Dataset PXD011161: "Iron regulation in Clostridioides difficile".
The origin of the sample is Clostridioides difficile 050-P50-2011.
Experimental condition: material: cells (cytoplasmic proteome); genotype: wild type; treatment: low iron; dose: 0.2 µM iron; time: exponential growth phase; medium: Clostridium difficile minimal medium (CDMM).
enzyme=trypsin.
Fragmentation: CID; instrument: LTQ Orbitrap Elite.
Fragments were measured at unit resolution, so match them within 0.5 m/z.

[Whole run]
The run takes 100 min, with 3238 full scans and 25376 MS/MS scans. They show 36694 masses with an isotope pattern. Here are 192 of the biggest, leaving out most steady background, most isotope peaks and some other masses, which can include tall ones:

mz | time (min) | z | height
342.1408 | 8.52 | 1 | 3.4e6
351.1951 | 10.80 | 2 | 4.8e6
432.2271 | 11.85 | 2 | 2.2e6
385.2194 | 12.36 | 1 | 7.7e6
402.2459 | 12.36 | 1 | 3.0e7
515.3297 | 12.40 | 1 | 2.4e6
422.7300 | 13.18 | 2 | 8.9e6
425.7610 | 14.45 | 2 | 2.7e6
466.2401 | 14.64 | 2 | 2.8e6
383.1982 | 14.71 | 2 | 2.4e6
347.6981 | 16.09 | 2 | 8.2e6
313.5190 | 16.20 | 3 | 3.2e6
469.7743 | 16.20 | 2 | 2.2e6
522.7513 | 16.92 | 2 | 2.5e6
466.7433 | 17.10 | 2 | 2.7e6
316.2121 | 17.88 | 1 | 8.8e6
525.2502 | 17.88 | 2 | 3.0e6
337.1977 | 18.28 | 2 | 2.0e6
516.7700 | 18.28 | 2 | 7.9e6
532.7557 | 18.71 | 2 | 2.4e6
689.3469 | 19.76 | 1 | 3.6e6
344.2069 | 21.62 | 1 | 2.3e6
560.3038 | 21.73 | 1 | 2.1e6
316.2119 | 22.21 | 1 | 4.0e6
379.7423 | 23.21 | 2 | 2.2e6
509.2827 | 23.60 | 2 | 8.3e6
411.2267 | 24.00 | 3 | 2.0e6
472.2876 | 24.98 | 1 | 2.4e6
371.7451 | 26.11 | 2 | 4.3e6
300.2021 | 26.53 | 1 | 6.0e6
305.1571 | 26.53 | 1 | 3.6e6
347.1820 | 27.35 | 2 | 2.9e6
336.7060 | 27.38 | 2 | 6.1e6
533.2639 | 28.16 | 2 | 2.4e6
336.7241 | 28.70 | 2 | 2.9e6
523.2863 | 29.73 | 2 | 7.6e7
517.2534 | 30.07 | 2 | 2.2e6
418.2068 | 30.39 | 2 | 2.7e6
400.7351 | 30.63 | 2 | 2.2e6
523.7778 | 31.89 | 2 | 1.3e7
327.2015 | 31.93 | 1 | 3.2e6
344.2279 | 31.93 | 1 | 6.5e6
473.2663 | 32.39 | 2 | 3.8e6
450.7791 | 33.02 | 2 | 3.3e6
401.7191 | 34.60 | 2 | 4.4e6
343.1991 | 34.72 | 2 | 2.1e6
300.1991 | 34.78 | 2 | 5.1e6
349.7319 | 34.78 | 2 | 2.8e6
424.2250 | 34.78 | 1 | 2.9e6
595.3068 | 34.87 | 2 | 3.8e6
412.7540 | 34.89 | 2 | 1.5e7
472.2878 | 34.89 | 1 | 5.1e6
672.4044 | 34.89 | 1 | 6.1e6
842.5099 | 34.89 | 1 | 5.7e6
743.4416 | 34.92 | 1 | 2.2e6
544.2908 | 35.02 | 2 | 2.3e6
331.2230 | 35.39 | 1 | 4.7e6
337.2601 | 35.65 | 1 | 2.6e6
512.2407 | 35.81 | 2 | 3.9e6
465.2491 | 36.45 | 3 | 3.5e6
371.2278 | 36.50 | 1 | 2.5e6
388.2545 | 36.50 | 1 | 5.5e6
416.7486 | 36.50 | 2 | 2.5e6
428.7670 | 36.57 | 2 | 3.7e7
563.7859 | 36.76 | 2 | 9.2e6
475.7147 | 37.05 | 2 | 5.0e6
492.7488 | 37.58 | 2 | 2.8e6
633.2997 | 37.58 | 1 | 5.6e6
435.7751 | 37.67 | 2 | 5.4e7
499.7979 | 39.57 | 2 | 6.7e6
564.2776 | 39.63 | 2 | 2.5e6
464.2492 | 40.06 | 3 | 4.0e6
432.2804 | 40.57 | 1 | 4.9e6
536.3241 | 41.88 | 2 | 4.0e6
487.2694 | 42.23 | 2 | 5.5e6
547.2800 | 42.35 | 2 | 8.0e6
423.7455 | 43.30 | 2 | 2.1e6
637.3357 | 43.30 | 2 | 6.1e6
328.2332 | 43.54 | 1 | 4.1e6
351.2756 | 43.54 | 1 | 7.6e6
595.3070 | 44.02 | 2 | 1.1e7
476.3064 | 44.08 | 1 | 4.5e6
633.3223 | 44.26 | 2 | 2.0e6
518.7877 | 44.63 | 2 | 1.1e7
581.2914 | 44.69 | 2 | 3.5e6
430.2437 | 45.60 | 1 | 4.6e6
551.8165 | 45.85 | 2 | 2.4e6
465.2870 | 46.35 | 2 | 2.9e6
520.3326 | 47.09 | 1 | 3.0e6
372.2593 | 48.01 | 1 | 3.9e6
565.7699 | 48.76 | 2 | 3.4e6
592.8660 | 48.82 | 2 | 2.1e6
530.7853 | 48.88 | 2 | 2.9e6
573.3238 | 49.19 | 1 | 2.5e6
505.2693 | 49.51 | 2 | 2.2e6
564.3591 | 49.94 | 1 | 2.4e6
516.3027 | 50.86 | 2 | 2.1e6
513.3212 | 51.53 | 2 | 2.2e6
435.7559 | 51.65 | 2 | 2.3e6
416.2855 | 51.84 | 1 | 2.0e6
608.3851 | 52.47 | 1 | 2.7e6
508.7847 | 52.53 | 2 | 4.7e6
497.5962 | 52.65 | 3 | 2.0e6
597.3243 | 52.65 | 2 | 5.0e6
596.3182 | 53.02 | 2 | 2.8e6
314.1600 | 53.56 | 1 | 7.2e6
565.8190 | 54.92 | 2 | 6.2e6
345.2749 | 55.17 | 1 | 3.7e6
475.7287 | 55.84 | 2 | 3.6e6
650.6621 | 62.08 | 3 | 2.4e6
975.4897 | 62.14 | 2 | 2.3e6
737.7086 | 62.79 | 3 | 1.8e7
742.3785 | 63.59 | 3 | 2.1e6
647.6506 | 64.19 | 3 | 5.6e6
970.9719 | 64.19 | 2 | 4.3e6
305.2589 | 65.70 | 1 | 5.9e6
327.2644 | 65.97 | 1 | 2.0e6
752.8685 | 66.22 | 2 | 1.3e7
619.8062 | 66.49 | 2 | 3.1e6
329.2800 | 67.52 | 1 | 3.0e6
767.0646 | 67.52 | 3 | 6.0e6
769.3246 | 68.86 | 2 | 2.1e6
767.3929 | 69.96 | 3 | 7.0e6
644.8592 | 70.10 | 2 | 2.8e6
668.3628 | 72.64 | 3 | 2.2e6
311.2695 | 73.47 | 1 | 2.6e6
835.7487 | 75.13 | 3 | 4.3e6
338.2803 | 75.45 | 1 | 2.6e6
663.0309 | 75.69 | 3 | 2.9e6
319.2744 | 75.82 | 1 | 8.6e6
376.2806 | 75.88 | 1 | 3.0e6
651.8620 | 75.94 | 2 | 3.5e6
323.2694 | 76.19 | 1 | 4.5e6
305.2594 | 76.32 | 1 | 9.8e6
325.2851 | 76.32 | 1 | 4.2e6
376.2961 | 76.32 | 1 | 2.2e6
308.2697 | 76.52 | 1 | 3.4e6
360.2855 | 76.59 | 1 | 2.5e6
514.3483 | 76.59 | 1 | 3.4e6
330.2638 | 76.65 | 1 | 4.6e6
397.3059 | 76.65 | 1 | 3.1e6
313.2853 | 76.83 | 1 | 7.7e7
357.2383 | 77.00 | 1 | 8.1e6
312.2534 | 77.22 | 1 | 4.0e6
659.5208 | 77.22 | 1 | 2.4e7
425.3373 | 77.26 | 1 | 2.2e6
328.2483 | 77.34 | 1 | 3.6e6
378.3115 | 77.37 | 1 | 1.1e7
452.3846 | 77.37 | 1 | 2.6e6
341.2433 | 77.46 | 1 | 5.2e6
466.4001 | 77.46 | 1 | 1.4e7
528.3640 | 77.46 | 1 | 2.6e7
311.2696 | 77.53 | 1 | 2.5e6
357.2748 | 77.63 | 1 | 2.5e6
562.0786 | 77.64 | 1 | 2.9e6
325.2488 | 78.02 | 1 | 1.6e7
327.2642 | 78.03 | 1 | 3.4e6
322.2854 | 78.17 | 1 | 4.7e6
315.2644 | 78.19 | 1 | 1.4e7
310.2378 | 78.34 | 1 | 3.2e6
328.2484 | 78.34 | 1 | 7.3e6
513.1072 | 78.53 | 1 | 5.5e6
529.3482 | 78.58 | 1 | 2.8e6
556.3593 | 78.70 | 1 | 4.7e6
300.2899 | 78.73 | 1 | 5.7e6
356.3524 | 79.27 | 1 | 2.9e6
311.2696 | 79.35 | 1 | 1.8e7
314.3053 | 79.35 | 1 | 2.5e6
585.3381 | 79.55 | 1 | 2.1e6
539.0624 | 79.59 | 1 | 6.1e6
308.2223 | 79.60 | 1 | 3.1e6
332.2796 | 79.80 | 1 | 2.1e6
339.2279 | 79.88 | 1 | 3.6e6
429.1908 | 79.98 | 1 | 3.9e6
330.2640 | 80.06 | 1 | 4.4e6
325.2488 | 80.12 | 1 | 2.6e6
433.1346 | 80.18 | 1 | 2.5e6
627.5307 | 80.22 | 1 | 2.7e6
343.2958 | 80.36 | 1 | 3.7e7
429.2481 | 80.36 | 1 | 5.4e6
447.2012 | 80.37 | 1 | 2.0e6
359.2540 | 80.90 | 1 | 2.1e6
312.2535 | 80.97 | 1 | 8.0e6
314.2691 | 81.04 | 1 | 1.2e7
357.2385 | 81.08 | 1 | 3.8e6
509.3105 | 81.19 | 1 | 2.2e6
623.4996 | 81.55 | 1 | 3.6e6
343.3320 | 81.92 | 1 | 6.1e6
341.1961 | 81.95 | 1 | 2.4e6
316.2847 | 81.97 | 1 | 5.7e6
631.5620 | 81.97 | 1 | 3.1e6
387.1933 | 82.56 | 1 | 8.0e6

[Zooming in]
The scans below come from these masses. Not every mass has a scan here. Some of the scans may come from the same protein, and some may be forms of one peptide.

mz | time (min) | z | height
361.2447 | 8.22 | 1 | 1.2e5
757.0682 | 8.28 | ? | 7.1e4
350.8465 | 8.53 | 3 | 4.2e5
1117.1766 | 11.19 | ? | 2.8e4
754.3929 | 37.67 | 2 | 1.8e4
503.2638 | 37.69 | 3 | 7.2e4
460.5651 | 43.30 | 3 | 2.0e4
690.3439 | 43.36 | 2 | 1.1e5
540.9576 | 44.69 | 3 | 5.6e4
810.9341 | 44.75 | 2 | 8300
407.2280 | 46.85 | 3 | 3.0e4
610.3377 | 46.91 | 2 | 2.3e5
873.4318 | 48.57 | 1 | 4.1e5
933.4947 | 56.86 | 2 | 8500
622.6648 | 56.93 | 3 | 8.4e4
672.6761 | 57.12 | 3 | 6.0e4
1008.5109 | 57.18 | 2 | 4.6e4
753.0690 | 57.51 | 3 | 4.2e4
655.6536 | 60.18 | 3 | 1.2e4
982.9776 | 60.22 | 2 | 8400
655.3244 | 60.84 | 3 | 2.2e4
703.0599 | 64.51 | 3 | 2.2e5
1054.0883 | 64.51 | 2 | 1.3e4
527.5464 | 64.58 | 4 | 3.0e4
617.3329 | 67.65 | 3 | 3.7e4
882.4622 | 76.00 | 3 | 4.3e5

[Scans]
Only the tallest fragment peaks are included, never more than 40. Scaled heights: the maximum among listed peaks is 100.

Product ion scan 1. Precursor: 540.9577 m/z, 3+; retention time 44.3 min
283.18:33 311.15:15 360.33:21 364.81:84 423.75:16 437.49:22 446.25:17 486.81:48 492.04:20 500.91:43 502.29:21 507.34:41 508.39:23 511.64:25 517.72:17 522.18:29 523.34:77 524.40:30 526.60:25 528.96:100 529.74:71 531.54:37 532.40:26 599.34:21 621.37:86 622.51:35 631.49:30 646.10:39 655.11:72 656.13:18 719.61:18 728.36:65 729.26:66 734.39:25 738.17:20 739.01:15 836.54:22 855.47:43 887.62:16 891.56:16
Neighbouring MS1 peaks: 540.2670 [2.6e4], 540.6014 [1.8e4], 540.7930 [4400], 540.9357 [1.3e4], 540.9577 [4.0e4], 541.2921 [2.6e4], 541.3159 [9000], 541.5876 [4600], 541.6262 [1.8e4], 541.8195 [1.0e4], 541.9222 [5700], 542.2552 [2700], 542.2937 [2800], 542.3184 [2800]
Peaks accounted for: y3 at 360.33, y4 at 507.34, y5 at 621.37, y6 at 734.39, y9^2+ at 511.64, b5 at 599.34, b8 at 887.62, b9^2+ at 500.91, b11^2+ at 631.49, b13^2+ at 738.17, b9-H2O^2+ at 492.04, y5 M+1 at 622.51
Sequences that fit:
#1 LKEVESSNLNFVNK, fairly confident, 90%
From: K/Mg/Cd/Cu/Zn/Na/Ca/Na/H-transporting P-type ATPase (CD630_03130, Q18D50)

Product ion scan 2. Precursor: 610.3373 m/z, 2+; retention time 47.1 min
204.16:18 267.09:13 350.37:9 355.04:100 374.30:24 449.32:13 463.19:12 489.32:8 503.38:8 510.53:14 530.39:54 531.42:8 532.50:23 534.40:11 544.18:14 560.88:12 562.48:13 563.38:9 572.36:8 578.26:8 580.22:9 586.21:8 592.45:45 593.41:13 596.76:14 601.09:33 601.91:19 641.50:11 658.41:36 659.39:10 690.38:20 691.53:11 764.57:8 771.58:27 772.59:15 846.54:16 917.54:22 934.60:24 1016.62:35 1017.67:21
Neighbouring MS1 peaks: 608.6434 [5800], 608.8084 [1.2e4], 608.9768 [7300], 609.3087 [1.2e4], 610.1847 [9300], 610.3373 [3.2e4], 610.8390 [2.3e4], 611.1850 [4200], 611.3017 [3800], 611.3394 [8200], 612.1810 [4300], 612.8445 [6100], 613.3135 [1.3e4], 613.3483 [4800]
Peaks accounted for: y2 at 204.16, y4 at 374.30, y6 at 530.39, y7 at 658.41, y8 at 771.58, y9 at 934.60, y10^2+ at 532.50, y11^2+ at 560.88, b4 at 449.32, b5 at 562.48, b6 at 690.38, b8 at 846.54, b9 at 917.54, b10 at 1016.62, a5 at 534.40, prec-H2O^2+ at 601.09, y6 M+1 at 531.42, y7 M+1 at 659.39, b6 M+1 at 691.53, y8 M+1 at 772.59, b10 M+1 at 1017.67
Sequences that fit:
#1 VGEYLQGVAVGK, confident, 99%
From: K/Mg/Cd/Cu/Zn/Na/Ca/Na/H-transporting P-type ATPase (CD630_03130, Q18D50)

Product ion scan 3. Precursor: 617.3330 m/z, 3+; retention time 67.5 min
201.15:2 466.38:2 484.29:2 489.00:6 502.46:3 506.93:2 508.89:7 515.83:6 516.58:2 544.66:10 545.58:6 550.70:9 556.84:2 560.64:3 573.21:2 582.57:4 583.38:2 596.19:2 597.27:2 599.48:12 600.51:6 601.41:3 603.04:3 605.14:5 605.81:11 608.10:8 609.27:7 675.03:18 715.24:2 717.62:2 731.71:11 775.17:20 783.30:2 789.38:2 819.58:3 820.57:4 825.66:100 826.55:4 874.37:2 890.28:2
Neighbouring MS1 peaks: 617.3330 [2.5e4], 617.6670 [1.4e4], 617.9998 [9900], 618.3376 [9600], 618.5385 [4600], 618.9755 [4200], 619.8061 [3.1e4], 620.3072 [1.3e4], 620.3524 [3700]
Peaks accounted for: y7 at 820.57, y8^2+ at 489.00, y11^2+ at 675.03, y12^2+ at 731.71, y13^2+ at 775.17, y14^2+ at 825.66, y14^3+ at 550.70, b2 at 201.15, b5 at 502.46, b9^2+ at 515.83, b5-H2O at 484.29
Sequences that fit:
#1 SITSLMQIRPDYANLK, confident, 99%
From: K/Mg/Cd/Cu/Zn/Na/Ca/Na/H-transporting P-type ATPase (CD630_03130, Q18D50)

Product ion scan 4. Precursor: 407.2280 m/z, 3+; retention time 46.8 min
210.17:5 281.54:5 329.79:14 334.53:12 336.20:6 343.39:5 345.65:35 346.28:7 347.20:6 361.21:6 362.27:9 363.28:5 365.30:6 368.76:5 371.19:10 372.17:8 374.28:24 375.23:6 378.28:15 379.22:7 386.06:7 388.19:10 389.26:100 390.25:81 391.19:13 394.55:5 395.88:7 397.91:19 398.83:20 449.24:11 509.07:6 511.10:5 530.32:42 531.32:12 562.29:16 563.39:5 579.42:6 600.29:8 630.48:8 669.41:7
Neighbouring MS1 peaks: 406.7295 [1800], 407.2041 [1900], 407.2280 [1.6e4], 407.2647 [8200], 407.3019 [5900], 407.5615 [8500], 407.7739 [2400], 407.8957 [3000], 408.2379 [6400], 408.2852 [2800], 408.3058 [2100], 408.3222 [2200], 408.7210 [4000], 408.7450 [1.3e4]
Same neutral mass as scan 2, in a different charge state and at about the same time. Shared peaks include scan 2's b4, b5, y4 and y6.
Peaks accounted for: y4 at 374.28, y6 at 530.32, y7^2+ at 329.79, b4 at 449.24, b5 at 562.29, b6^2+ at 345.65, y4 M+1 at 375.23, y6 M+1 at 531.32, b5 M+1 at 563.39
Sequences that fit:
#1 VGEYLQGVAVGK, fairly confident, 90%
From: K/Mg/Cd/Cu/Zn/Na/Ca/Na/H-transporting P-type ATPase (CD630_03130, Q18D50)

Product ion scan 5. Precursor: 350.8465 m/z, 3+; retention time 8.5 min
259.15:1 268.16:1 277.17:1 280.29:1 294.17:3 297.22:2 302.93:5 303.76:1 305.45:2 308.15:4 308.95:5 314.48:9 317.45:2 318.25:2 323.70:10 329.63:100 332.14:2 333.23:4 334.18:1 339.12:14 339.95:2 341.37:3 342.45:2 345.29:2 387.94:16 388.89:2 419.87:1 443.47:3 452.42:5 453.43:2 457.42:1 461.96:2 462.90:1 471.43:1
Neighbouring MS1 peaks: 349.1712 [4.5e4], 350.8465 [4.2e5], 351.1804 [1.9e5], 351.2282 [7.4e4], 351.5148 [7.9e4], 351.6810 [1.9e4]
Peaks accounted for: y7^2+ at 387.94, y8^2+ at 452.42
Sequences that fit:
#1 M[Oxidation]EANNSIKK, fairly confident, 90%
From: K/Mg/Cd/Cu/Zn/Na/Ca/Na/H-transporting P-type ATPase (CD630_03130, Q18D50)

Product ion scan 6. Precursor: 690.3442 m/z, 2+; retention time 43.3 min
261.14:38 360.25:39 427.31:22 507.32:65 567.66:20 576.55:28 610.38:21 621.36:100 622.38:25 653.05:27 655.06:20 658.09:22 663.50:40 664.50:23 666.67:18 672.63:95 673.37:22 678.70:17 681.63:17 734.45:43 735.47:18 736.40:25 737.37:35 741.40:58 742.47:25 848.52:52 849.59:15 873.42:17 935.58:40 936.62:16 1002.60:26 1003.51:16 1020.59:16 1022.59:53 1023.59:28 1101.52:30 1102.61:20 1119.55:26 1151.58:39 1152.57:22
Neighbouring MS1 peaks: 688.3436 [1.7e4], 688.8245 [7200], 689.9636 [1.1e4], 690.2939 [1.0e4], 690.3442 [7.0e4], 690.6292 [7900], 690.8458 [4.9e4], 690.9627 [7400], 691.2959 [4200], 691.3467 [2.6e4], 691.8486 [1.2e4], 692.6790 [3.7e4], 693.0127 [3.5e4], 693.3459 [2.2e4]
Against scan 1, this peptide measures about 241.18 Da lighter. Shared peaks include that scan's y3, y4, y5 and y6.
Peaks accounted for: y2 at 261.14, y3 at 360.25, y4 at 507.32, y5 at 621.36, y6 at 734.45, y7 at 848.52, y8 at 935.58, y9 at 1022.59, y10 at 1151.58, y10^2+ at 576.55, b8 at 873.42, b9 at 1020.59, b10 at 1119.55, b4-H2O at 427.31, b7-H2O at 741.40, b10-H2O at 1101.52, prec-H2O^2+ at 681.63, y5 M+1 at 622.38, y6 M+1 at 735.47, b7-H2O M+1 at 742.47, y7 M+1 at 849.59, y8 M+1 at 936.62, y9 M+1 at 1023.59, b10-H2O M+1 at 1102.61, y10 M+1 at 1152.57
Sequences that fit:
#1 EVESSNLNFVNK, confident, 99%
From: K/Mg/Cd/Cu/Zn/Na/Ca/Na/H-transporting P-type ATPase (CD630_03130, Q18D50)

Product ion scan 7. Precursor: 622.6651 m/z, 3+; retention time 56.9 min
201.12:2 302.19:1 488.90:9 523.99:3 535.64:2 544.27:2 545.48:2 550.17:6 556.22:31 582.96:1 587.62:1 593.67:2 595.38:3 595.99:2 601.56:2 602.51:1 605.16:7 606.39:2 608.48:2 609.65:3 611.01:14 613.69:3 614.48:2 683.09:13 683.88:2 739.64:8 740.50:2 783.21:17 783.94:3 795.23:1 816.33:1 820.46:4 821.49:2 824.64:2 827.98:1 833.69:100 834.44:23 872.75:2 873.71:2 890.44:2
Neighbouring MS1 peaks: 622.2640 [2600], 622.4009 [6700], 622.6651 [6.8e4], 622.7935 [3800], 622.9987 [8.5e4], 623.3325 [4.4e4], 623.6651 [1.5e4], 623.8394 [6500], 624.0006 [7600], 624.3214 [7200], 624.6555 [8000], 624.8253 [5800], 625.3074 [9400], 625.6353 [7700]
Relative to scan 3, this peptide measures about 16.00 Da heavier. The peaks in common include scan 3's b2, y7 and y8^2+. Shifted by that mass, divided by the ion's charge: scan 3's b9^2+ to 523.99, y11^2+ to 683.09, y12^2+ to 739.64, y13^2+ to 783.21, y14^2+ to 833.69.
Peaks accounted for: y7 at 820.46, y8^2+ at 488.90, y10^2+ at 609.65, y11^2+ at 683.09, y12^2+ at 739.64, y13^2+ at 783.21, y14^2+ at 833.69, y14^3+ at 556.22, b2 at 201.12, b8 at 890.44, b9^2+ at 523.99, y7 M+1 at 821.49
Sequences that fit:
#1 SITSLM[Oxidation]QIRPDYANLK, confident, 99%
From: K/Mg/Cd/Cu/Zn/Na/Ca/Na/H-transporting P-type ATPase (CD630_03130, Q18D50)

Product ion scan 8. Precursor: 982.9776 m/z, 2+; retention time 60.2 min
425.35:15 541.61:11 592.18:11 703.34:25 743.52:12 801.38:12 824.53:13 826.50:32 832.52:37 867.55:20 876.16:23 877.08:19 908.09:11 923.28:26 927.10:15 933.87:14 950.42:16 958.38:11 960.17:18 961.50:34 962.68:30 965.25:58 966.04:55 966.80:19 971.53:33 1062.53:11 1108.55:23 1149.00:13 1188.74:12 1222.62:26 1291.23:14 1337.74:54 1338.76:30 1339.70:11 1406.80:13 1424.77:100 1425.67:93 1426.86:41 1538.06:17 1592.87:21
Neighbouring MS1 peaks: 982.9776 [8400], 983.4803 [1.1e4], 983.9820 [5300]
Peaks accounted for: y6 at 703.34, y7 at 832.52, y8 at 961.50, y9 at 1108.55, y10 at 1222.62, y11 at 1337.74, y12 at 1424.77, y14^2+ at 826.50, y15^2+ at 876.16, b5 at 541.61, b7 at 743.52, y12-H2O at 1406.80, y11 M+1 at 1338.76, y12 M+1 at 1425.67
Sequences that fit:
#1 LTVNISN[Deamidated]NFEEDDVINK, confident, 98%
From: K/Mg/Cd/Cu/Zn/Na/Ca/Na/H-transporting P-type ATPase (CD630_03130, Q18D50)

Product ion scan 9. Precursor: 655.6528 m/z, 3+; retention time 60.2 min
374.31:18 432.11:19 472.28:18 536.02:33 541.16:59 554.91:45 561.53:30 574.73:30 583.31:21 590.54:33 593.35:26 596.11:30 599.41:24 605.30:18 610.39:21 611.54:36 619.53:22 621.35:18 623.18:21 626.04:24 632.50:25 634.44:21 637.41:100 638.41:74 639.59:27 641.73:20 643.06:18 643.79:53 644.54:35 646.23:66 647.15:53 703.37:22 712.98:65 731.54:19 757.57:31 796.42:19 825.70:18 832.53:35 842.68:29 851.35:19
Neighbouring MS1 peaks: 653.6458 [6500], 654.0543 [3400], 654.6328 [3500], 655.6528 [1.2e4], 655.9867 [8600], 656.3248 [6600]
Peaks accounted for: y3 at 374.31, y6 at 703.37, y7 at 832.53, y9^2+ at 554.91, y12^2+ at 712.98, b5 at 541.16, b14^2+ at 796.42, b6-H2O at 610.39
Sequences that fit:
#1 LTVNISNN[Deamidated]FEEDDVINK, tentative, 40%
#2 LTVNISN[Deamidated]NFEEDDVINK, doubtful, 30%
Positional isomers that this scan does not fully resolve.
From: K/Mg/Cd/Cu/Zn/Na/Ca/Na/H-transporting P-type ATPase (CD630_03130, Q18D50), if the peptide is right

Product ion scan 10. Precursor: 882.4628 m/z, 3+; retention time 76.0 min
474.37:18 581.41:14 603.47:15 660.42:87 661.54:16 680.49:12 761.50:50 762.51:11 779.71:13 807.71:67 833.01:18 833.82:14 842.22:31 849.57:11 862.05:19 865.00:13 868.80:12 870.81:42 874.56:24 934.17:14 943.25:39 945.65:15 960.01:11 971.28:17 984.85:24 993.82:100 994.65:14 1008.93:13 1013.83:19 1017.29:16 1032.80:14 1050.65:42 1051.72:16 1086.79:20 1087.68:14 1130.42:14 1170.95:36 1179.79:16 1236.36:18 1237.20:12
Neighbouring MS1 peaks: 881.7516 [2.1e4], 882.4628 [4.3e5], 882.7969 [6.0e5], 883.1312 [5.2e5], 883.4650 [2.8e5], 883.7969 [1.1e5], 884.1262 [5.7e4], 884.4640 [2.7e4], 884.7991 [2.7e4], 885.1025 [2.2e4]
Peaks accounted for: y4 at 474.37, y5 at 603.47, y6 at 660.42, y7 at 761.50, y8 at 874.56, y9 at 945.65, b6 at 581.41, b7 at 680.49, b11 at 1050.65, b16^2+ at 807.71, b19^2+ at 943.25, b20^2+ at 993.82, b22^2+ at 1086.79, b23^2+ at 1130.42, b24^2+ at 1179.79, b25^2+ at 1236.36, b17-H2O^2+ at 842.22, b24-H2O^2+ at 1170.95, y18^2+ or b19-H2O^2+ at 934.17, y6 M+1 at 661.54, y7 M+1 at 762.51, b11 M+1 at 1051.72
Sequences that fit:
#1 VPLDGVVVDGVSM[Oxidation]LDTSALTGESVLR, fairly confident, 90%
From: K/Mg/Cd/Cu/Zn/Na/Ca/Na/H-transporting P-type ATPase (CD630_03130, Q18D50)

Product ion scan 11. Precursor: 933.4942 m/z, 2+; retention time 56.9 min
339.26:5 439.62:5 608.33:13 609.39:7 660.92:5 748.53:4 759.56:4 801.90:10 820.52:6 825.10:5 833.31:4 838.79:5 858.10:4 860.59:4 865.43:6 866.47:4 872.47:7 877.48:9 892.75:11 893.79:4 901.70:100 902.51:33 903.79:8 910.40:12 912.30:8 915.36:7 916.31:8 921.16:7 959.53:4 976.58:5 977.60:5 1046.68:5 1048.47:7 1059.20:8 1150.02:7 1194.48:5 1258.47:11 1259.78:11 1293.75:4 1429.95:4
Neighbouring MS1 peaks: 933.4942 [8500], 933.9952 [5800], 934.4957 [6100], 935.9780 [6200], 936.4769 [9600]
Peaks accounted for: y5 at 608.33, y7 at 820.52, y8 at 976.58, b9 at 1046.68, b11 at 1258.47, y8-NH3 at 959.53, b7-H2O at 759.56, b8-H2O at 872.47
Sequences that fit:
#1 SITSLM[Oxidation]QIRPDYANLK, fairly confident, 90%
From: K/Mg/Cd/Cu/Zn/Na/Ca/Na/H-transporting P-type ATPase (CD630_03130, Q18D50)

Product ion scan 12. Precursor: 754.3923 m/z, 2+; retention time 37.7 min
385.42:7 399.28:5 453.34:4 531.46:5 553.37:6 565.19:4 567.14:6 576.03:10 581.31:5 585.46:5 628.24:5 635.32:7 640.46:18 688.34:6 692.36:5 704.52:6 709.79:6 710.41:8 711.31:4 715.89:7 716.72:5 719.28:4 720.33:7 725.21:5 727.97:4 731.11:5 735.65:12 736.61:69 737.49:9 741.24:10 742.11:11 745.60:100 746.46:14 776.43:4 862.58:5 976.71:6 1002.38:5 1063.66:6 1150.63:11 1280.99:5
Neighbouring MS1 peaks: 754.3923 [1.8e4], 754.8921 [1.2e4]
Relative to scan 6, this peptide measures about 128.10 Da heavier. Shifted by that mass: scan 6's y4 to 635.32 (y5 here), y6 to 862.58 (y7 here), y7 to 976.71 (y8 here), y8 to 1063.66 (y9 here), y9 to 1150.63 (y10 here).
Peaks accounted for: y5 at 635.32, y7 at 862.58, y8 at 976.71, y9 at 1063.66, y10 at 1150.63, y10^2+ at 576.03, y11^2+ at 640.46, b6-H2O at 628.24, b7-H2O at 741.24, b9-H2O at 1002.38, prec-H2O^2+ at 745.60
Sequences that fit:
#1 EVESSNLNFVNKK, confident, 99%
From: K/Mg/Cd/Cu/Zn/Na/Ca/Na/H-transporting P-type ATPase (CD630_03130, Q18D50)

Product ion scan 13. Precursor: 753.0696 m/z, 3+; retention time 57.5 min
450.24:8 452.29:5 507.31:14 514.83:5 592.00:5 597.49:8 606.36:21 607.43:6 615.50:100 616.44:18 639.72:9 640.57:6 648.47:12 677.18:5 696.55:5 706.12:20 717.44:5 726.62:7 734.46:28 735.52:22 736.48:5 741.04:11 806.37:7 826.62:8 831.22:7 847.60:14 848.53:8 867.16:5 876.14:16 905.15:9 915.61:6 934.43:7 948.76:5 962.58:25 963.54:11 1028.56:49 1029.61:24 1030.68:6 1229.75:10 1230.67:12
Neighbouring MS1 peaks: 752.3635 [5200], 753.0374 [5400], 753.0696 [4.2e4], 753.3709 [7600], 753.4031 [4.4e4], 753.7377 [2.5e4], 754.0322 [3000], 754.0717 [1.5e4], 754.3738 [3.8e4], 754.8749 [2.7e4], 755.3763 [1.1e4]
Peaks accounted for: y4 at 450.24, y5 at 507.31, y6 at 606.36, y7 at 734.46, y8 at 847.60, y9 at 962.58, y12 at 1229.75, y12^2+ at 615.50, y16^2+ at 831.22, b5 at 597.49, b9 at 1028.56, b9^2+ at 514.83, b11^2+ at 592.00, b12^2+ at 648.47, b13^2+ at 706.12, b15^2+ at 826.62, b16^2+ at 876.14, y7-NH3 at 717.44, b16-H2O^2+ at 867.16, y6 M+1 at 607.43, y8 M+1 at 848.53, y9 M+1 at 963.54, b9 M+1 at 1029.61
Sequences that fit:
#1 IKEIINSTEPGLDIQVGSTDK, fairly confident, 90%
From: K/Mg/Cd/Cu/Zn/Na/Ca/Na/H-transporting P-type ATPase (CD630_03130, Q18D50)

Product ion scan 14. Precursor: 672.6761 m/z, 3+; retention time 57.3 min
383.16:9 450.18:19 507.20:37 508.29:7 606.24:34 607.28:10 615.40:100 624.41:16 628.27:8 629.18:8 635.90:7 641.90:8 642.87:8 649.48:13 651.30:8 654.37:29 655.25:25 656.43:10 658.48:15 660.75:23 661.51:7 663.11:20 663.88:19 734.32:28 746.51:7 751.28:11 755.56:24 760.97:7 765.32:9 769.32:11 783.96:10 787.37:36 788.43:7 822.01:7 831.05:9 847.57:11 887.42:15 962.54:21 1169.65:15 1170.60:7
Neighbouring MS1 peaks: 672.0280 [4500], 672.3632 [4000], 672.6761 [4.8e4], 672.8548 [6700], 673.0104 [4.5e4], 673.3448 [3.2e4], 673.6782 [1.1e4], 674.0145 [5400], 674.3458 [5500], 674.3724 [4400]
Compared with scan 13, the neutral mass is about 241.18 Da lighter. The peaks in common include that scan's y4, y5, y6, y7, y8, y9, y12^2+ and y16^2+. Moved by the same mass, divided by the ion's charge: that scan's b9 to 787.37 (b7 here), b16^2+ to 755.56 (b14^2+ here).
Peaks accounted for: y4 at 450.18, y5 at 507.20, y6 at 606.24, y7 at 734.32, y8 at 847.57, y9 at 962.54, y12^2+ at 615.40, y16^2+ at 831.05, y17^2+ at 887.42, b6 at 658.48, b7 at 787.37, b11 at 1169.65, b12^2+ at 641.90, b14^2+ at 755.56, b15^2+ at 783.96, y16-H2O^2+ at 822.01, b7-H2O at 769.32, b14-H2O^2+ at 746.51, y5 M+1 at 508.29, y6 M+1 at 607.28, b7 M+1 at 788.43, b11 M+1 at 1170.60
Sequences that fit:
#1 EIINSTEPGLDIQVGSTDK, confident, 99%
From: K/Mg/Cd/Cu/Zn/Na/Ca/Na/H-transporting P-type ATPase (CD630_03130, Q18D50)

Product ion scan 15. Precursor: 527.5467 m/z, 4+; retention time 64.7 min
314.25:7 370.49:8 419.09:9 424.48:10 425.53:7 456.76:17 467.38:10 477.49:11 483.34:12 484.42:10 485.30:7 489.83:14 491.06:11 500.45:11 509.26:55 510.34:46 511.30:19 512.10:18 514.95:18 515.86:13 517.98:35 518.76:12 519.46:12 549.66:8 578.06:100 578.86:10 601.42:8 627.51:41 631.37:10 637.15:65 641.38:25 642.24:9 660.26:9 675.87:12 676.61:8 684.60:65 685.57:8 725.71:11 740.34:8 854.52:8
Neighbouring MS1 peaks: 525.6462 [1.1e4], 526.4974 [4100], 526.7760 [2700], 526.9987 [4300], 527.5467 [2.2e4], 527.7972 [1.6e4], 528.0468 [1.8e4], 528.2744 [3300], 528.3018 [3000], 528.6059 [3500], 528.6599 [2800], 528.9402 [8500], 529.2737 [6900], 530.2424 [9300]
Peaks accounted for: y10^2+ at 549.66, y11^2+ at 578.06, y12^2+ at 627.51, y13^2+ at 684.60, y13^3+ at 456.76, y14^3+ at 489.83, y18^3+ at 637.15, b6 at 641.38, b7 at 740.34, b8 at 854.52, b13^2+ at 676.61, b6 M+1 at 642.24
Sequences that fit:
#1 VVSPEEVNVGDIIVVKPGEK, fairly confident, 90%
From: K/Mg/Cd/Cu/Zn/Na/Ca/Na/H-transporting P-type ATPase (CD630_03130, Q18D50)

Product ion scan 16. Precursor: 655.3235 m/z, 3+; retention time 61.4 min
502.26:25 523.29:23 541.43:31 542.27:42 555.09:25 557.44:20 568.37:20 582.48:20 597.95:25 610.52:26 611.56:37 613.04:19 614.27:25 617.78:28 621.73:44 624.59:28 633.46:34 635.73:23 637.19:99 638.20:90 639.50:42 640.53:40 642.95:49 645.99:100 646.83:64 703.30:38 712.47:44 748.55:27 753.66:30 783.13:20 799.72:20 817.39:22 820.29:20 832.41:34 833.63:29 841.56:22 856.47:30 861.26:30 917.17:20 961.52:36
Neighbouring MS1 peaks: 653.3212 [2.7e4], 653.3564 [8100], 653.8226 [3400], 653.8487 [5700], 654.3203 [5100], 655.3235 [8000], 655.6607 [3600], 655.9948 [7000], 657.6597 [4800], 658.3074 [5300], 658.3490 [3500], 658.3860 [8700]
Against scan 8, the neutral mass is about 0.99 Da lighter. Shared peaks include that scan's b5, y6, y7 and y8.
Peaks accounted for: y6 at 703.30, y7 at 832.41, y8 at 961.52, y9^2+ at 555.09, y12^2+ at 712.47, b5 at 541.43, b8 at 856.47, b9^2+ at 502.26, b5-H2O at 523.29
Sequences that fit:
#1 LTVNISNNFEEDDVINK, fairly confident, 90%
From: K/Mg/Cd/Cu/Zn/Na/Ca/Na/H-transporting P-type ATPase (CD630_03130, Q18D50)

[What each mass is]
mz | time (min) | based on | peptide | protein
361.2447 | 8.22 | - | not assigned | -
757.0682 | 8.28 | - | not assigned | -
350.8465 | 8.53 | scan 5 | M[Oxidation]EANNSIKK | K/Mg/Cd/Cu/Zn/Na/Ca/Na/H-transporting P-type ATPase (Q18D50)
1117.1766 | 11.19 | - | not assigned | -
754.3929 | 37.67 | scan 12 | EVESSNLNFVNKK | K/Mg/Cd/Cu/Zn/Na/Ca/Na/H-transporting P-type ATPase (Q18D50)
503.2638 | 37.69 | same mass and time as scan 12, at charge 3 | EVESSNLNFVNKK | K/Mg/Cd/Cu/Zn/Na/Ca/Na/H-transporting P-type ATPase (Q18D50)
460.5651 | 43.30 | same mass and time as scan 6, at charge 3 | EVESSNLNFVNK | K/Mg/Cd/Cu/Zn/Na/Ca/Na/H-transporting P-type ATPase (Q18D50)
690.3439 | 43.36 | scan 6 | EVESSNLNFVNK | K/Mg/Cd/Cu/Zn/Na/Ca/Na/H-transporting P-type ATPase (Q18D50)
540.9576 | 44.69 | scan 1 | LKEVESSNLNFVNK | K/Mg/Cd/Cu/Zn/Na/Ca/Na/H-transporting P-type ATPase (Q18D50)
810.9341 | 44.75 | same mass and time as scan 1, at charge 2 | LKEVESSNLNFVNK | K/Mg/Cd/Cu/Zn/Na/Ca/Na/H-transporting P-type ATPase (Q18D50)
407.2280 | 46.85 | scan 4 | VGEYLQGVAVGK | K/Mg/Cd/Cu/Zn/Na/Ca/Na/H-transporting P-type ATPase (Q18D50)
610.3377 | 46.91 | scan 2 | VGEYLQGVAVGK | K/Mg/Cd/Cu/Zn/Na/Ca/Na/H-transporting P-type ATPase (Q18D50)
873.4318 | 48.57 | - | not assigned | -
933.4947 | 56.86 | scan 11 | SITSLM[Oxidation]QIRPDYANLK | K/Mg/Cd/Cu/Zn/Na/Ca/Na/H-transporting P-type ATPase (Q18D50)
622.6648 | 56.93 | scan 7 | SITSLM[Oxidation]QIRPDYANLK | K/Mg/Cd/Cu/Zn/Na/Ca/Na/H-transporting P-type ATPase (Q18D50)
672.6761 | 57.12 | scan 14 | EIINSTEPGLDIQVGSTDK | K/Mg/Cd/Cu/Zn/Na/Ca/Na/H-transporting P-type ATPase (Q18D50)
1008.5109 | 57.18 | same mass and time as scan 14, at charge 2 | EIINSTEPGLDIQVGSTDK | K/Mg/Cd/Cu/Zn/Na/Ca/Na/H-transporting P-type ATPase (Q18D50)
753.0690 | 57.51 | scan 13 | IKEIINSTEPGLDIQVGSTDK | K/Mg/Cd/Cu/Zn/Na/Ca/Na/H-transporting P-type ATPase (Q18D50)
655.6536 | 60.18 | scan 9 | LTVNISNN[Deamidated]FEEDDVINK (only a guess) | K/Mg/Cd/Cu/Zn/Na/Ca/Na/H-transporting P-type ATPase (Q18D50), if the peptide is right
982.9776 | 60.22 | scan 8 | LTVNISN[Deamidated]NFEEDDVINK | K/Mg/Cd/Cu/Zn/Na/Ca/Na/H-transporting P-type ATPase (Q18D50)
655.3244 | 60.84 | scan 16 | LTVNISNNFEEDDVINK | K/Mg/Cd/Cu/Zn/Na/Ca/Na/H-transporting P-type ATPase (Q18D50)
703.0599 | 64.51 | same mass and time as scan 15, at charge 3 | VVSPEEVNVGDIIVVKPGEK | K/Mg/Cd/Cu/Zn/Na/Ca/Na/H-transporting P-type ATPase (Q18D50)
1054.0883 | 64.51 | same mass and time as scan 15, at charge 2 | VVSPEEVNVGDIIVVKPGEK | K/Mg/Cd/Cu/Zn/Na/Ca/Na/H-transporting P-type ATPase (Q18D50)
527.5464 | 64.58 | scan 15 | VVSPEEVNVGDIIVVKPGEK | K/Mg/Cd/Cu/Zn/Na/Ca/Na/H-transporting P-type ATPase (Q18D50)
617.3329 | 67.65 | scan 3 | SITSLMQIRPDYANLK | K/Mg/Cd/Cu/Zn/Na/Ca/Na/H-transporting P-type ATPase (Q18D50)
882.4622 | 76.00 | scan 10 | VPLDGVVVDGVSM[Oxidation]LDTSALTGESVLR | K/Mg/Cd/Cu/Zn/Na/Ca/Na/H-transporting P-type ATPase (Q18D50)

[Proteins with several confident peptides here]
- Scans 1, 2, 3, 4, 5, 6, 7, 8, 10, 11, 12, 13, 14, 15 and 16: 11 peptides of K/Mg/Cd/Cu/Zn/Na/Ca/Na/H-transporting P-type ATPase (CD630_03130, Q18D50). These scans cover residues 1-9, 116-168, 274-285, 289-304 and 311-356 of its 795 residues. Scan 9 may belong here too.